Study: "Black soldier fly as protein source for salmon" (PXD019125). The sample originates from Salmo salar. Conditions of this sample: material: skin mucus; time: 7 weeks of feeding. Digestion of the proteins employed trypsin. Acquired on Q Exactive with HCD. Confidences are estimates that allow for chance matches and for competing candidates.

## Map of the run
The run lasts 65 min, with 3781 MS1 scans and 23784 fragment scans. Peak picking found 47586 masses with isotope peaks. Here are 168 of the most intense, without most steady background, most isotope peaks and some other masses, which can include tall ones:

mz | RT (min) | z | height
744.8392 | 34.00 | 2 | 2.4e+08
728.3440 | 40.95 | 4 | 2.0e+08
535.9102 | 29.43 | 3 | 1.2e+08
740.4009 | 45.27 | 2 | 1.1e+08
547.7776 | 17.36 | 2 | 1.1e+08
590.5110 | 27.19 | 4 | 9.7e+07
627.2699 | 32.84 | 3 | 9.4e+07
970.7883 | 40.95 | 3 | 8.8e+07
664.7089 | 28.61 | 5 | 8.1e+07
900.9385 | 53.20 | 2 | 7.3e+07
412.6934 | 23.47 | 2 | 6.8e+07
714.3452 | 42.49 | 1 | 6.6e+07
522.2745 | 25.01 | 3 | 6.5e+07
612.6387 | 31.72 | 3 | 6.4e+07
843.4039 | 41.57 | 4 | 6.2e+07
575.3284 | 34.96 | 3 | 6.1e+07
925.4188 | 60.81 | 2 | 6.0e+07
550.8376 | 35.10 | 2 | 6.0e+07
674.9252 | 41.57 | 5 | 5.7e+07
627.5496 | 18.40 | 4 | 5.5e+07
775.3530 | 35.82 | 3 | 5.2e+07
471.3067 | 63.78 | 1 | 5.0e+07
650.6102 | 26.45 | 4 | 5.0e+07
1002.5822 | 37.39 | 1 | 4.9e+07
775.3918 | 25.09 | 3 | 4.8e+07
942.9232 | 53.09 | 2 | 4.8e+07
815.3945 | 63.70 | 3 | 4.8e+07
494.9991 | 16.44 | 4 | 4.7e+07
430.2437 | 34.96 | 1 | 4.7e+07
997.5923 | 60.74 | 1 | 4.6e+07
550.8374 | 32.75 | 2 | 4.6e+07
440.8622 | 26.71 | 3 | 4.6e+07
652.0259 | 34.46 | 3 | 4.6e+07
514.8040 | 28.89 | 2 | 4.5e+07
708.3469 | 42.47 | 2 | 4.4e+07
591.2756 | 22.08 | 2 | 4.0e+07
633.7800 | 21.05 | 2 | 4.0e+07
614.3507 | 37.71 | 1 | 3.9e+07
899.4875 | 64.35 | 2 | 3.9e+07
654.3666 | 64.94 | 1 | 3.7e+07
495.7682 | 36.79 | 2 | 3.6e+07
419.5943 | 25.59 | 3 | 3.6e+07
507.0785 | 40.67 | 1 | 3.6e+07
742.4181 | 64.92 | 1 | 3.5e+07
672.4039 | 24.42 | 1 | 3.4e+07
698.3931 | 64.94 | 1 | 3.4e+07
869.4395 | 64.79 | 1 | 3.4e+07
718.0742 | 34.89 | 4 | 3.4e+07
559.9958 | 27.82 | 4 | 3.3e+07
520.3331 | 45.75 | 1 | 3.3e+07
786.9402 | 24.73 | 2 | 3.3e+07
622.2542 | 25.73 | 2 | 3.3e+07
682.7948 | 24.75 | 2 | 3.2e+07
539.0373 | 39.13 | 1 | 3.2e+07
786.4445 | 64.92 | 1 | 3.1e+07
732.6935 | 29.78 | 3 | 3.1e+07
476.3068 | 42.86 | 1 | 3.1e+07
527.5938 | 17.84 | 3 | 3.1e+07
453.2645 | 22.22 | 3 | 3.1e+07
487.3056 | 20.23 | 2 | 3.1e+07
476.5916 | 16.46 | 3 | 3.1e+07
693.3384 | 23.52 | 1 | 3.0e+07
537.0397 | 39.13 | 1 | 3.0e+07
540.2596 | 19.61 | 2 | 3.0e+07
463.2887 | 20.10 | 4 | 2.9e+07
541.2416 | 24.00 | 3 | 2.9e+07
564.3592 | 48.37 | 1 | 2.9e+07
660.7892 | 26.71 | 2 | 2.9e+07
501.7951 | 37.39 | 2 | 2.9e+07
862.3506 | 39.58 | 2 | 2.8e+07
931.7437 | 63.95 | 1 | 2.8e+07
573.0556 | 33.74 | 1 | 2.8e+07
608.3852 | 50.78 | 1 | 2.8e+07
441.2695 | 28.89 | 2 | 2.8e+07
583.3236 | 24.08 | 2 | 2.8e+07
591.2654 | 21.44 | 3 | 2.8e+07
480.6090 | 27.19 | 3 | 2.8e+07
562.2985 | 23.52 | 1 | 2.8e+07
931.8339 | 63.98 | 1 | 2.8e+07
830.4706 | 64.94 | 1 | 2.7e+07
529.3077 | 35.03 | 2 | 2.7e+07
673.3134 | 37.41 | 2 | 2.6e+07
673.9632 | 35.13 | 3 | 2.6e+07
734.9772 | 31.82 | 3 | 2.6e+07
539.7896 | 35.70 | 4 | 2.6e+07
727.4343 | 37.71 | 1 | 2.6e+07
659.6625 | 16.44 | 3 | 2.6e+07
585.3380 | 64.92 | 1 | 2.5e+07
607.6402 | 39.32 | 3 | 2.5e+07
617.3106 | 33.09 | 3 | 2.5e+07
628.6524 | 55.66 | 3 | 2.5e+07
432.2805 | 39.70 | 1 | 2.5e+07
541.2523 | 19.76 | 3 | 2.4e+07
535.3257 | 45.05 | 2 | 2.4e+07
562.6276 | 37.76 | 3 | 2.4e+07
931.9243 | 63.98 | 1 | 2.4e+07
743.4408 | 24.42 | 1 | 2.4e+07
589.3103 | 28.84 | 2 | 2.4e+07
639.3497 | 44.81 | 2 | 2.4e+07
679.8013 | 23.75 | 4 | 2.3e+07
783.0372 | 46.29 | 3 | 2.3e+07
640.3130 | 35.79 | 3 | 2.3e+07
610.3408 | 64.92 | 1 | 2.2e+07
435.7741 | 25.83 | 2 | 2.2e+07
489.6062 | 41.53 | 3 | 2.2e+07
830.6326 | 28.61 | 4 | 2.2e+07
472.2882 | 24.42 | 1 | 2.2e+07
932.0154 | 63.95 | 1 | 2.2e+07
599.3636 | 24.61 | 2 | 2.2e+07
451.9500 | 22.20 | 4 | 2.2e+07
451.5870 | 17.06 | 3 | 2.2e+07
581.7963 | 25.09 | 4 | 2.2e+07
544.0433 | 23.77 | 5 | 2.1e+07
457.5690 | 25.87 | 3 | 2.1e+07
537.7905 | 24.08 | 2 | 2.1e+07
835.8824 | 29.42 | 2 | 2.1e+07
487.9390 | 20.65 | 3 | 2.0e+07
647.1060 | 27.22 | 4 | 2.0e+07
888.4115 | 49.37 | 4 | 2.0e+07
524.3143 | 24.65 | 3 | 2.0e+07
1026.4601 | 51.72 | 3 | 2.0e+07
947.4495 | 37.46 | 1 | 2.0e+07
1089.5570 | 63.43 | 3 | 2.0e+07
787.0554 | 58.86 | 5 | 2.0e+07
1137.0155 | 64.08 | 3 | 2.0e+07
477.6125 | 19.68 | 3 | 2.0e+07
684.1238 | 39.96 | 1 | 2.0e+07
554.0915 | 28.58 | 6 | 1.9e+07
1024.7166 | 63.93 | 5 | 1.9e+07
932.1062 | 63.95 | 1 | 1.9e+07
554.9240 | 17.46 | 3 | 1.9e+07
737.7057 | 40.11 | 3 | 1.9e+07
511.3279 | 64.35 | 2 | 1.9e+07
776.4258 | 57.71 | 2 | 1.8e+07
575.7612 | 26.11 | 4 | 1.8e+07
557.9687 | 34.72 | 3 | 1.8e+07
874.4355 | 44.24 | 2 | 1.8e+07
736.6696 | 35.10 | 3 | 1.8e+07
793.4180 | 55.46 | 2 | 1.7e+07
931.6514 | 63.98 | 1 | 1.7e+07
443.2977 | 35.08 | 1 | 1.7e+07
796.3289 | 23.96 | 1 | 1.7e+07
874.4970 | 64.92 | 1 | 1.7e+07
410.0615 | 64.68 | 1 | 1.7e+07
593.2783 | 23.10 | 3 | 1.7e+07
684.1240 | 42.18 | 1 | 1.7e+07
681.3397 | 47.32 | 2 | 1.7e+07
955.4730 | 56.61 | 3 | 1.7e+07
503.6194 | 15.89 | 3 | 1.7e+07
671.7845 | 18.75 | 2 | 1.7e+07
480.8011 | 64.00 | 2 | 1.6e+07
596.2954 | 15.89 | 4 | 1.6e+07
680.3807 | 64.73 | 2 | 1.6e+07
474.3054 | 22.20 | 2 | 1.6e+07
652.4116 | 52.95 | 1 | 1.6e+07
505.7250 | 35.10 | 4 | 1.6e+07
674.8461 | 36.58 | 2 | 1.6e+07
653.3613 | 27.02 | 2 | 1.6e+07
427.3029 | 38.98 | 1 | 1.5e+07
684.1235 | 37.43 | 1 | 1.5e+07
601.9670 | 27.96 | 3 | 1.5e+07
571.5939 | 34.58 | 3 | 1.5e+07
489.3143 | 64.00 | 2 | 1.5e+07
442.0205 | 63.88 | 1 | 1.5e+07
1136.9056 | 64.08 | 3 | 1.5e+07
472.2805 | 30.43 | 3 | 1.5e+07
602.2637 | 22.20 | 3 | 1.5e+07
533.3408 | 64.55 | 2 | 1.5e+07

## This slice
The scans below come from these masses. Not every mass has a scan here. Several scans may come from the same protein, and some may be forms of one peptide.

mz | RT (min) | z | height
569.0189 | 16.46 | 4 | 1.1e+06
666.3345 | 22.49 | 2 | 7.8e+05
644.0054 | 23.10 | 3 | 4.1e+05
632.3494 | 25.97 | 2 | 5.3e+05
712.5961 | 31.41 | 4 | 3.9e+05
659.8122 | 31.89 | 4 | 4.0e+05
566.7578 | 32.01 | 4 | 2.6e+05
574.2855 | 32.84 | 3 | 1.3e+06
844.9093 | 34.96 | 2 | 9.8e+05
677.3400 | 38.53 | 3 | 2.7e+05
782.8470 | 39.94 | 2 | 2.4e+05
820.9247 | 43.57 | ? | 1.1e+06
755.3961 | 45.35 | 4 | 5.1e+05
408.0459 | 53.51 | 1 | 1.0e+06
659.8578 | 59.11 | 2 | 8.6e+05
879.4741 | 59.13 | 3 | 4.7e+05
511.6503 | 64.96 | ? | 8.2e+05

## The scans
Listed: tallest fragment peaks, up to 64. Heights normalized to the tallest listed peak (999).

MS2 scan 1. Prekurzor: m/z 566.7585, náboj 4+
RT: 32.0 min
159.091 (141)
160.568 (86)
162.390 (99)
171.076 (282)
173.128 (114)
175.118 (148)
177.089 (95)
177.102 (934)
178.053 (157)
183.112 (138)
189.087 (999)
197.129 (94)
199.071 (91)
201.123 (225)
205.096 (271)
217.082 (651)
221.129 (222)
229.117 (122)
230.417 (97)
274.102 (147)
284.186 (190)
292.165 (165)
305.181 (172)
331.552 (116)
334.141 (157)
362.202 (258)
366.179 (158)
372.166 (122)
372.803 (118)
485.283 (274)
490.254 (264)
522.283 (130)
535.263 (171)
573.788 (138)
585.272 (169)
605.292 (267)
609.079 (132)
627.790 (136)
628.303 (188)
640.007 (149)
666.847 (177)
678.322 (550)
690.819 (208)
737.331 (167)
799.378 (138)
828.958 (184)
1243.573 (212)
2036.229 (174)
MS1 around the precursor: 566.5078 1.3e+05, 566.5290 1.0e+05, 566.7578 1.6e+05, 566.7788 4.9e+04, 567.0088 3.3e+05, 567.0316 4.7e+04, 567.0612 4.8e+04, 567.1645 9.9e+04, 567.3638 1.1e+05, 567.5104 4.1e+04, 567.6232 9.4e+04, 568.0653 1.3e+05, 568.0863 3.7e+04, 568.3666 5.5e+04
First choice: SEGFEVAYHHLDIC[+57.0215]DQGSAK with an M+1 precursor
Posterior probability: 0.90
Protein: carbonyl reductase (NADPH) (DHCA, B5X438)
Identified fragments:
| m/z | ion |
|---|---|
| 189.087 | a(2) |
| 199.071 | b(2)-H2O |
| 201.123 | y(2)-NH3 |
| 217.082 | b(2) |
| 274.102 | b(3) |
| 305.181 | y(3) |
| 334.141 | internal EGF |
| 362.202 | y(4) |
| 366.179 | internal HLD |
| 372.166 | internal AYH |
| 605.292 | y(6) |
| 690.819 | y(12)(2+) |
| 1243.573 | y(11) |

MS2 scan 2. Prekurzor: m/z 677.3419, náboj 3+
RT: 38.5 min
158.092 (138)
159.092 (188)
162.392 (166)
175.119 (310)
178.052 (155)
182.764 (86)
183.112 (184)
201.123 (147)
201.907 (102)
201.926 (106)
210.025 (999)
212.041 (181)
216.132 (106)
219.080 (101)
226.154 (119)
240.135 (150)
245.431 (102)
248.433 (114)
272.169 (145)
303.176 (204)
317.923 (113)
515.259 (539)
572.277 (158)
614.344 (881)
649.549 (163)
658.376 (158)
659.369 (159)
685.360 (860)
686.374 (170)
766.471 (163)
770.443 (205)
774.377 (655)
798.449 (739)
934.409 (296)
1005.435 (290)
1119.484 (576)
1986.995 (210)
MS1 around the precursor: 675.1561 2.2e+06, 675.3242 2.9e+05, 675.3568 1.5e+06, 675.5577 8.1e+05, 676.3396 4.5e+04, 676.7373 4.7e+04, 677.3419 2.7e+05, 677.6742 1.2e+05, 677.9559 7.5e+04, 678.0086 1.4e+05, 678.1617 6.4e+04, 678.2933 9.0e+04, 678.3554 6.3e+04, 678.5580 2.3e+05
First choice: TRAADGILLNAC[+57.0215]C[+57.0215]PGWVR
Posterior probability: 0.99
Protein: carbonyl reductase (NADPH) (DHCA, B5X438)
Identified fragments:
| m/z | ion |
|---|---|
| 158.092 | y(1)-NH3 |
| 159.092 | imm W |
| 175.119 | y(1) |
| 515.259 | b(5) |
| 572.277 | b(6) |
| 614.344 | y(5) |
| 685.360 | b(7) |
| 774.377 | y(6) |
| 798.449 | b(8) |
| 934.409 | y(7) |
| 1005.435 | y(8) |
| 1119.484 | y(9) |

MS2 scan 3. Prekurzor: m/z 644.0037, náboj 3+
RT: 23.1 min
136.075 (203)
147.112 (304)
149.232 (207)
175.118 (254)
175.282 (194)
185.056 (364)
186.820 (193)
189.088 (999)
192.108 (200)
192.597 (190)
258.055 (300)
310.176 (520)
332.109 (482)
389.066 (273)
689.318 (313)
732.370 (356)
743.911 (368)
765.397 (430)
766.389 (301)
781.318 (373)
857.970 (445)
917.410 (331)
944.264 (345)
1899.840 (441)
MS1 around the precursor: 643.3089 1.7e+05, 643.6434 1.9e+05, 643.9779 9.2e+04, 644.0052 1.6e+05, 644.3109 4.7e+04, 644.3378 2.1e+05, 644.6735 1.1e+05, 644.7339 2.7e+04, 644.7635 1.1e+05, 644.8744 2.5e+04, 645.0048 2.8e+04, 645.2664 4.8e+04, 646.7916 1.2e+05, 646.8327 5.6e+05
First choice: unidentified

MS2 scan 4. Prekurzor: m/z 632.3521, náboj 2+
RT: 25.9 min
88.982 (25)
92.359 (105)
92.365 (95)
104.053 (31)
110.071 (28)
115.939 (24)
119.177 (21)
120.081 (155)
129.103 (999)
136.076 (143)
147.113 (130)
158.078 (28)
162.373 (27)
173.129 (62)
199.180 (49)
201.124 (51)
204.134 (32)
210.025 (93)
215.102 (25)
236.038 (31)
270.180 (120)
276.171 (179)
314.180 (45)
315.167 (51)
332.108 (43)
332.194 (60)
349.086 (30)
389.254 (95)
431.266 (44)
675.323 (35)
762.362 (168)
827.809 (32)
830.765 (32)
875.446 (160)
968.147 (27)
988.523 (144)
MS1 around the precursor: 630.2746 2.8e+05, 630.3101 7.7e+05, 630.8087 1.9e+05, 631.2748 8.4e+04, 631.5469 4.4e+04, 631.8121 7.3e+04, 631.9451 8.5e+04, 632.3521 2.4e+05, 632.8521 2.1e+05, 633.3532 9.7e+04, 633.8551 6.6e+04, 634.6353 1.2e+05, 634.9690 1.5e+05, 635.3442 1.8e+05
First choice: FKLISEDVQGK
Posterior probability: 0.99
Protein: Small ribosomal subunit protein eS1 (rps3a, B5DGL6)
Identified fragments:
| m/z | ion |
|---|---|
| 120.081 | imm F |
| 129.103 | y(1)-H2O |
| 147.113 | y(1) |
| 204.134 | y(2) |
| 276.171 | b(2) |
| 314.180 | y(3)-H2O |
| 315.167 | y(3)-NH3 |
| 332.108 | internal SED |
| 332.194 | y(3) |
| 389.254 | b(3) |
| 431.266 | y(4) |
| 675.323 | y(6) |
| 762.362 | y(7) |
| 875.446 | y(8) |
| 988.523 | y(9) |

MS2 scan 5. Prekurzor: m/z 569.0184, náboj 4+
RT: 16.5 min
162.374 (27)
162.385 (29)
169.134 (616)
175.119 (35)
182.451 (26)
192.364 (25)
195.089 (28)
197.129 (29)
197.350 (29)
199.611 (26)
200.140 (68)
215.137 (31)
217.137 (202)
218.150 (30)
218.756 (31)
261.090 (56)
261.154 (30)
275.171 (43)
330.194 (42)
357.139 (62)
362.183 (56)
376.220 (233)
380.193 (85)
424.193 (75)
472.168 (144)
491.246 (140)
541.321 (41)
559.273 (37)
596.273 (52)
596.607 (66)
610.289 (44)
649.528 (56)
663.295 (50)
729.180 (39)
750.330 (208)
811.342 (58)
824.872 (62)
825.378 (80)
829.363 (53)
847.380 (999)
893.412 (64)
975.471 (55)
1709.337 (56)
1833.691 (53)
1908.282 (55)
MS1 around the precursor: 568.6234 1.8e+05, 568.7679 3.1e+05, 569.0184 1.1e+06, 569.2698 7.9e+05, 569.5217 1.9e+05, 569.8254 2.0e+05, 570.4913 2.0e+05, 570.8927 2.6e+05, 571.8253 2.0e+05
First choice: LMELHGEGGGSSAAKPSGDDTGAK with an M+1 precursor
Posterior probability: 0.90
Protein: Small ribosomal subunit protein eS1 (rps3a, B5DGL6)
Identified fragments:
| m/z | ion |
|---|---|
| 195.089 | internal HG |
| 200.140 | y(2)-H2O |
| 217.137 | a(2) |
| 218.150 | y(2) |
| 261.090 | internal ME |
| 275.171 | y(3) |
| 357.139 | internal PSGD |
| 362.183 | internal ELH-H2O |
| 376.220 | y(4) |
| 380.193 | internal ELH |
| 424.193 | y(9)(2+) |
| 472.168 | internal PSGDD |
| 491.246 | y(5) |
| 559.273 | y(12)(2+) |
| 663.295 | y(7) |
| 750.330 | y(8) |
| 824.872 | y(19)(2+) |
| 825.378 | b(18)-NH3(2+) |
| 829.363 | y(9)-H2O |
| 847.380 | y(9) |
| 893.412 | y(20)(2+) |
| 975.471 | y(10) |

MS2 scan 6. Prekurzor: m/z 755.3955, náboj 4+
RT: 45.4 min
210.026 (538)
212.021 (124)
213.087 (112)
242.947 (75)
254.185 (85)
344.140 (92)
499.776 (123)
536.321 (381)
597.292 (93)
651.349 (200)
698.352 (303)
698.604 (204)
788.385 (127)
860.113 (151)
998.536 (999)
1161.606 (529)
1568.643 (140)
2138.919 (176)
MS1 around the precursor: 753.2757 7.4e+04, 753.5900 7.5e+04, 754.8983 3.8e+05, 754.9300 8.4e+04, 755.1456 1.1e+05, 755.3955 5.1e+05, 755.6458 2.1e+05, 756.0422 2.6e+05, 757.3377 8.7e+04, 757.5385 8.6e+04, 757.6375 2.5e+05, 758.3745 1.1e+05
First choice: LIPDSVGKDIEKAC[+57.0215]QSIYPLHDVYVR with an M+3 precursor
Posterior probability: 0.55
Protein: Small ribosomal subunit protein eS1 (rps3a, B5DGL6), if the peptide is right
Identified fragments:
| m/z | ion |
|---|---|
| 213.087 | internal PD |
| 499.776 | y(8)(2+) |
| 536.321 | y(4) |
| 651.349 | y(5) |
| 998.536 | y(8) |
| 1161.606 | y(9) |

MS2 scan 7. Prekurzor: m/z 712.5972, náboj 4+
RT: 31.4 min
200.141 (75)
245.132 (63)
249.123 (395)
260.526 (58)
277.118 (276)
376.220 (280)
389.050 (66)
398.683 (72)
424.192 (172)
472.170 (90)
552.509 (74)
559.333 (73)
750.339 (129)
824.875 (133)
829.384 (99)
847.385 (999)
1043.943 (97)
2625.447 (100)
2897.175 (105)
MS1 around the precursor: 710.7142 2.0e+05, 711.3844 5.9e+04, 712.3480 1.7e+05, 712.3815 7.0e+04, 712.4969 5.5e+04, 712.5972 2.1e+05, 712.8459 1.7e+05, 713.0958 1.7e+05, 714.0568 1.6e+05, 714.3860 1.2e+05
First choice: FELGKLMELHGEGGGSSAAKPSGDDTGAK with an M+1 precursor
Posterior probability: 0.60
Protein: Small ribosomal subunit protein eS1 (rps3a, B5DGL6), if the peptide is right
Identified fragments:
| m/z | ion |
|---|---|
| 200.141 | y(2)-H2O |
| 245.132 | internal LM |
| 249.123 | a(2) |
| 277.118 | b(2) |
| 376.220 | y(4) |
| 424.192 | y(9)(2+) |
| 472.170 | internal PSGDD |
| 750.339 | y(8) |
| 824.875 | y(19)(2+) |
| 829.384 | y(9)-H2O |
| 847.385 | y(9) |

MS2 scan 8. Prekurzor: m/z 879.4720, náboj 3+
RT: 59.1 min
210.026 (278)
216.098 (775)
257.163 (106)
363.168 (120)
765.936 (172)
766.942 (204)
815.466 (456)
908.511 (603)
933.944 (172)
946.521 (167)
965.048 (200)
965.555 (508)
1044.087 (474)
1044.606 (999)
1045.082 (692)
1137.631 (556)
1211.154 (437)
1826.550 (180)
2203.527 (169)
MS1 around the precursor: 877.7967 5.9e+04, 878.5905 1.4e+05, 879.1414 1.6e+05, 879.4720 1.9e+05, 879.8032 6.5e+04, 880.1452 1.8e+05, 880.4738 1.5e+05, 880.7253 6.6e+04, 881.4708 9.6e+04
First choice: TNFWGTLWVC[+57.0215]HALLPLLRPNAR with an M+1 precursor
Posterior probability: 0.70
Close rivals: TNFWGTLWVC[+57.0215]HALIPLLRPNAR with an M+1 precursor [0.20]
Protein: carbonyl reductase (NADPH) (DHCA, B5X438)
Identified fragments (first sequence):
| m/z | ion |
|---|---|
| 216.098 | b(2) |
| 363.168 | b(3) |
| 765.936 | y(13)(2+) |
| 815.466 | y(14)(2+) |
| 908.511 | y(15)(2+) |
| 965.048 | y(16)(2+) |
| 965.555 | y(16)(2+) iso1 |
| 1044.087 | y(18)(2+) |

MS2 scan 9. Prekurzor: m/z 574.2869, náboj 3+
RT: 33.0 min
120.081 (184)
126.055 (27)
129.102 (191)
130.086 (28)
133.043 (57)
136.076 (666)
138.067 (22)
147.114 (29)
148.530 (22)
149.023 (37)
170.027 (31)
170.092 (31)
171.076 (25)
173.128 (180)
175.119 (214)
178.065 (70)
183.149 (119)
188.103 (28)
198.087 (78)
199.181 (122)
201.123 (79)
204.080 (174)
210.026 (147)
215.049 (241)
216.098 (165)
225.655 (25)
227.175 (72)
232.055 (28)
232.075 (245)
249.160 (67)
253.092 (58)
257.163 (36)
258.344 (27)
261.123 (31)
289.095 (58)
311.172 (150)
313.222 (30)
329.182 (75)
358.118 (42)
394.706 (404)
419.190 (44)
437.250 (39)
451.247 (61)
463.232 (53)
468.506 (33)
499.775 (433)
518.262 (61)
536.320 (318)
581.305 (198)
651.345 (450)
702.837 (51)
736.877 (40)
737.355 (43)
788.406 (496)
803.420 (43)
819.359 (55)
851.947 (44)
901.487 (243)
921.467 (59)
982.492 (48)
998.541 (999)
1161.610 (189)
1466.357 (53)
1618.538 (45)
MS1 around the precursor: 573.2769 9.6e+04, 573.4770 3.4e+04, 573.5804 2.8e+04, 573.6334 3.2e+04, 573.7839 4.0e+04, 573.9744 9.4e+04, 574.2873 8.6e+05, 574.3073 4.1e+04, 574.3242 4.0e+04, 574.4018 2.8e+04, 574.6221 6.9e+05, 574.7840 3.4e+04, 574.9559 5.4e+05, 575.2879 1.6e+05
First choice: AC[+57.0215]QSIYPLHDVYVR
Posterior probability: 0.99
Protein: Small ribosomal subunit protein eS1 (rps3a, B5DGL6)
Identified fragments:
| m/z | ion |
|---|---|
| 133.043 | imm C(cam) |
| 136.076 | imm Y |
| 173.128 | internal SI-CO |
| 175.119 | y(1) |
| 188.103 | internal QS-CO |
| 198.087 | internal QS-H2O |
| 201.123 | internal SI |
| 204.080 | a(2) |
| 216.098 | internal QS |
| 232.075 | b(2) |
| 253.092 | internal HD |
| 257.163 | y(2)-NH3 |
| 261.123 | internal YP |
| 289.095 | internal C[+57.0215]Q |
| 311.172 | internal QSI-H2O |
| 329.182 | internal QSI |
| 394.706 | y(6)(2+) |
| 437.250 | y(3) |
| 451.247 | y(7)(2+) |
| 463.232 | internal PLHD |
| 499.775 | y(8)(2+) |
| 536.320 | y(4) |
| 581.305 | y(9)(2+) |
| 651.345 | y(5) |
| 736.877 | y(12)-NH3(2+) |
| 788.406 | y(6) |
| 901.487 | y(7) |
| 998.541 | y(8) |
| 1161.610 | y(9) |

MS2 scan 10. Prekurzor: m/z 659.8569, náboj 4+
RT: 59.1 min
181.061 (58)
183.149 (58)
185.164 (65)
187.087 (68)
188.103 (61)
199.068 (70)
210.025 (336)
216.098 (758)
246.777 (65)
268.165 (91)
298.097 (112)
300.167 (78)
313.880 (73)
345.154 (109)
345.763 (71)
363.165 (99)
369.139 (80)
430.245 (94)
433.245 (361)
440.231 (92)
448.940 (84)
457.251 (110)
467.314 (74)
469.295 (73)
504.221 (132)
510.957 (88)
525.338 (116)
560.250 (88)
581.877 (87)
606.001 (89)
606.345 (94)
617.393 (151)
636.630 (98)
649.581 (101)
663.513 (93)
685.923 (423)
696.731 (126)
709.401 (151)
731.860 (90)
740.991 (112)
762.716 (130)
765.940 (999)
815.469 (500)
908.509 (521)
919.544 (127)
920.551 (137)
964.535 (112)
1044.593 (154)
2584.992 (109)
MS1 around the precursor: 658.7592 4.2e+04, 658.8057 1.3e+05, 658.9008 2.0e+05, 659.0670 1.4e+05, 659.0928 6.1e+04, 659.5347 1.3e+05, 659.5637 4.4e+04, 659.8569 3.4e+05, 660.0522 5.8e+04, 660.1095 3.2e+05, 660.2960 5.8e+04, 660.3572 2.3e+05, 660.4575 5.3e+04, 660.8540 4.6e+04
First choice: TNFWGTLWVC[+57.0215]HALLPLLRPNAR with an M+1 precursor
Posterior probability: 0.70
Close rivals: TNFWGTLWVC[+57.0215]HALIPLLRPNAR with an M+1 precursor [0.20]
Protein: carbonyl reductase (NADPH) (DHCA, B5X438)
Identified fragments (first sequence):
| m/z | ion |
|---|---|
| 188.103 | a(2) |
| 199.068 | b(2)-NH3 |
| 216.098 | b(2) |
| 298.097 | internal C[+57.0215]H |
| 345.154 | b(3)-H2O |
| 363.165 | b(3) |
| 440.231 | y(4)-NH3 |
| 457.251 | y(4) |
| 510.957 | y(13)(3+) |
| 525.338 | y(9)(2+) |
| 581.877 | y(10)(2+) |
| 606.001 | y(15)(3+) |
| 617.393 | y(11)(2+) |
| 685.923 | y(12)(2+) |
| 709.401 | y(6)-NH3 |
| 765.940 | y(13)(2+) |
| 815.469 | y(14)(2+) |
| 908.509 | y(15)(2+) |
| 919.544 | y(8)-NH3 |
| 920.551 | y(8)-NH3 iso1 |

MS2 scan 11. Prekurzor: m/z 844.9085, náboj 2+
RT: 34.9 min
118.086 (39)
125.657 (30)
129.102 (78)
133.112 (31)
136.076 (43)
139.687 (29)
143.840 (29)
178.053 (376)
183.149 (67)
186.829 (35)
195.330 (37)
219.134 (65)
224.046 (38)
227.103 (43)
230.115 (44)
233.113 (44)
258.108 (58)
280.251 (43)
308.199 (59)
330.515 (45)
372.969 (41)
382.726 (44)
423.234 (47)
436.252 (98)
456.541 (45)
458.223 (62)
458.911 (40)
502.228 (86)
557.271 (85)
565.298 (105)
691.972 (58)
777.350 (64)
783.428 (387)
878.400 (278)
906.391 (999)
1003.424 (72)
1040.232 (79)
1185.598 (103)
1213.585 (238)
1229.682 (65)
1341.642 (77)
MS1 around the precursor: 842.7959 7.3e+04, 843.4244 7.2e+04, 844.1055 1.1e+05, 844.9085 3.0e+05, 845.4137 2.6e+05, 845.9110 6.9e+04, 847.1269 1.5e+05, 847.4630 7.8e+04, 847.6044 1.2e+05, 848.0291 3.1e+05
First choice: VDRADGYEPPIQETV
Posterior probability: 0.99
Protein: Small ribosomal subunit protein eS1 (rps3a, B5DGL6)
Identified fragments:
| m/z | ion |
|---|---|
| 118.086 | y(1) |
| 136.076 | imm Y |
| 219.134 | y(2) |
| 227.103 | internal EP |
| 230.115 | internal QE-CO |
| 258.108 | internal QE |
| 308.199 | internal PPI |
| 458.223 | y(4)-H2O |
| 502.228 | b(9)(2+) |
| 557.271 | b(5) |
| 565.298 | internal PPIQE |
| 777.350 | b(7) |
| 783.428 | y(7) |
| 878.400 | a(8) |
| 906.391 | b(8) |
| 1185.598 | a(11) |
| 1213.585 | b(11) |
| 1341.642 | b(12) |

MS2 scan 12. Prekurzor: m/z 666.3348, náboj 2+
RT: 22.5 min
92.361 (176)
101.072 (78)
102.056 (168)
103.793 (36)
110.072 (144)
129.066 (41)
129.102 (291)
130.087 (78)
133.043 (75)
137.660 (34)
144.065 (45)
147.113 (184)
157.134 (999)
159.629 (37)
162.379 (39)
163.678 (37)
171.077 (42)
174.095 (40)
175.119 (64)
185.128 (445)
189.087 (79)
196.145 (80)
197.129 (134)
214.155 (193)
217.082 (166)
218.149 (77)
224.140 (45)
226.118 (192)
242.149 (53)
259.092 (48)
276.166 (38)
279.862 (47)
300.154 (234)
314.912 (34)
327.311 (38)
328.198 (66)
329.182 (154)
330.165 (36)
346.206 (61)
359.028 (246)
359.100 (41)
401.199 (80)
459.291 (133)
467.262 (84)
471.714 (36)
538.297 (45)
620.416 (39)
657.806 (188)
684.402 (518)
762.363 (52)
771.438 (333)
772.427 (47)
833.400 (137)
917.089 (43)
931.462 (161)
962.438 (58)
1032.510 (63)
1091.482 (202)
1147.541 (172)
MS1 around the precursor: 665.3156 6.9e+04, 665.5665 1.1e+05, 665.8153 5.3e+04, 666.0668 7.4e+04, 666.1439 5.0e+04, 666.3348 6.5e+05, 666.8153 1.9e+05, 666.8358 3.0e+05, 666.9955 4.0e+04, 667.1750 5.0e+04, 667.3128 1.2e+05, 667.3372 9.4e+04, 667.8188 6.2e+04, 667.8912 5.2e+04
First choice: ALDTC[+57.0215]SPQLQAK
Posterior probability: 0.99
Protein: carbonyl reductase (NADPH) (DHCA, B5X438)
Identified fragments:
| m/z | ion |
|---|---|
| 101.072 | imm Q |
| 129.102 | y(1)-H2O |
| 130.087 | y(1)-NH3 |
| 133.043 | imm C(cam) |
| 147.113 | y(1) |
| 157.134 | a(2) |
| 185.128 | b(2) |
| 189.087 | internal DT-CO |
| 214.155 | internal QL-CO |
| 217.082 | internal DT |
| 218.149 | y(2) |
| 226.118 | internal PQ |
| 242.149 | internal QL |
| 300.154 | b(3) |
| 328.198 | y(3)-H2O |
| 329.182 | y(3)-NH3 |
| 330.165 | internal LDT |
| 346.206 | y(3) |
| 401.199 | b(4) |
| 459.291 | y(4) |
| 467.262 | internal PQLQ |
| 538.297 | internal PQLQA |
| 684.402 | y(6) |
| 771.438 | y(7) |
| 931.462 | y(8) |
| 1032.510 | y(9) |
| 1147.541 | y(10) |

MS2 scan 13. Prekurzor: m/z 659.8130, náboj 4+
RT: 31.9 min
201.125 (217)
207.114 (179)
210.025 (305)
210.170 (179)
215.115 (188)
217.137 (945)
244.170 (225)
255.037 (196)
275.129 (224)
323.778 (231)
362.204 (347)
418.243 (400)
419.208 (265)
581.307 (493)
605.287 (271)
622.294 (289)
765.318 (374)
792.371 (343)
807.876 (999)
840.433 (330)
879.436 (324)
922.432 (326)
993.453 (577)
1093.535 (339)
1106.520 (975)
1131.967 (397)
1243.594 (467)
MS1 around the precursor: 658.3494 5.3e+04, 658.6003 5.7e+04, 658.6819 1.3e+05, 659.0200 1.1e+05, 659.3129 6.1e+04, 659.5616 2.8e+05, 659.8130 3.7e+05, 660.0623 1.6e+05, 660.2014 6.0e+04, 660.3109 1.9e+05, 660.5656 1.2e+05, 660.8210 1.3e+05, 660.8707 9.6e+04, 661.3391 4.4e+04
First choice: MLKSEGFEVAYHHLDIC[+57.0215]DQGSAK with an M+1 precursor
Posterior probability: 0.90
Protein: carbonyl reductase (NADPH) (DHCA, B5X438)
Identified fragments:
| m/z | ion |
|---|---|
| 201.125 | y(2)-NH3 |
| 217.137 | a(2) |
| 275.129 | internal HH |
| 362.204 | y(4) |
| 605.287 | y(6) |
| 622.294 | y(11)(2+) |
| 765.318 | y(7) |
| 807.876 | y(14)(2+) |
| 879.436 | b(15)(2+) |
| 922.432 | b(8) |
| 1106.520 | y(10) |
| 1243.594 | y(11) |

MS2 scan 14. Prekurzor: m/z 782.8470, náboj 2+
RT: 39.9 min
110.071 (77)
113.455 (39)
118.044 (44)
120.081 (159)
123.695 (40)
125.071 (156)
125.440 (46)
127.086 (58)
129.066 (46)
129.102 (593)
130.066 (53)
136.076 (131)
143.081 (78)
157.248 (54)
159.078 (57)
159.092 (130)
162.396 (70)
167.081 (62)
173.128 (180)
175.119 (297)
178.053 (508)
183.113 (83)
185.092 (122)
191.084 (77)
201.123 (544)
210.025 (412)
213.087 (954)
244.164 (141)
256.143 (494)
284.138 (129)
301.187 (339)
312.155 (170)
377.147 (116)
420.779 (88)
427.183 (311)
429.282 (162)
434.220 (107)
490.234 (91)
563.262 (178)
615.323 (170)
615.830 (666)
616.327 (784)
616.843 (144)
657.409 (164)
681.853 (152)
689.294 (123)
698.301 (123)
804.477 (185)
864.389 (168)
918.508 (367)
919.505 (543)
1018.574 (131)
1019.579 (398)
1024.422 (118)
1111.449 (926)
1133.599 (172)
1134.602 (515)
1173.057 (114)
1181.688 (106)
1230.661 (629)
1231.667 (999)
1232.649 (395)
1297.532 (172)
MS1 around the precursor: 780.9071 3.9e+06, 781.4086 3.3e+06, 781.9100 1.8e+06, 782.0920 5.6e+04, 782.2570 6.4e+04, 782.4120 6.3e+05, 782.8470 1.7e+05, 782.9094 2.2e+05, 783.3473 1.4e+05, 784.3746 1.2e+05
First choice: GLPWSC[+57.0215]SVDEMQR
Posterior probability: 0.90
Protein: Heterogeneous nuclear ribonucleoprotein H isoform X1 (LOC106612133, A0A1S3SW04)
Identified fragments:
| m/z | ion |
|---|---|
| 159.092 | imm W |
| 175.119 | y(1) |
| 434.220 | y(3) |
| 563.262 | y(4) |
| 864.389 | y(7) |
| 1024.422 | y(8) |
| 1111.449 | y(9) |
| 1297.532 | y(10) |

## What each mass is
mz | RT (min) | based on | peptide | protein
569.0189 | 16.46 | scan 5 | LMELHGEGGGSSAAKPSGDDTGAK with an M+1 precursor | rps3a
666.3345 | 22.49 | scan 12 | ALDTC[+57.0215]SPQLQAK | DHCA
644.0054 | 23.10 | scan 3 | not assigned | -
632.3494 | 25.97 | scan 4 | FKLISEDVQGK | rps3a
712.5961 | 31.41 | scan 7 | FELGKLMELHGEGGGSSAAKPSGDDTGAK with an M+1 precursor (uncertain) | rps3a, if the peptide is right
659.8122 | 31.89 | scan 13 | MLKSEGFEVAYHHLDIC[+57.0215]DQGSAK with an M+1 precursor | DHCA
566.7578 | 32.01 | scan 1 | SEGFEVAYHHLDIC[+57.0215]DQGSAK with an M+1 precursor | DHCA
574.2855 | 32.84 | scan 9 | AC[+57.0215]QSIYPLHDVYVR | rps3a
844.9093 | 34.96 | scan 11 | VDRADGYEPPIQETV | rps3a
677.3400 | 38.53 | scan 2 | TRAADGILLNAC[+57.0215]C[+57.0215]PGWVR | DHCA
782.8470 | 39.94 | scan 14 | GLPWSC[+57.0215]SVDEMQR | Heterogeneous nuclear ribonucleoprotein H isoform X1 (A0A1S3SW04)
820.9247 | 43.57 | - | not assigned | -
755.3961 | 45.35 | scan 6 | LIPDSVGKDIEKAC[+57.0215]QSIYPLHDVYVR with an M+3 precursor (uncertain) | rps3a, if the peptide is right
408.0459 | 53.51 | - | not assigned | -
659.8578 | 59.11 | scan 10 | TNFWGTLWVC[+57.0215]HALLPLLRPNAR with an M+1 precursor (I or L uncertain) | DHCA
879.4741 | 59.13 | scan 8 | TNFWGTLWVC[+57.0215]HALLPLLRPNAR with an M+1 precursor (I or L uncertain) | DHCA
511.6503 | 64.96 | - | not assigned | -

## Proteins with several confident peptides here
- Scans 1, 2, 8, 10, 12 and 13: 5 peptides of carbonyl reductase (NADPH) (DHCA, B5X438). These scans cover residues 48-70, 112-133, 145-156 and 214-231 of its 276 residues.
- Scans 4, 5, 9 and 11: 4 peptides of Small ribosomal subunit protein eS1 (rps3a, B5DGL6). These scans cover residues 84-94, 200-213 and 228-266 of its 266 residues. Scans 6 and 7 may belong here too.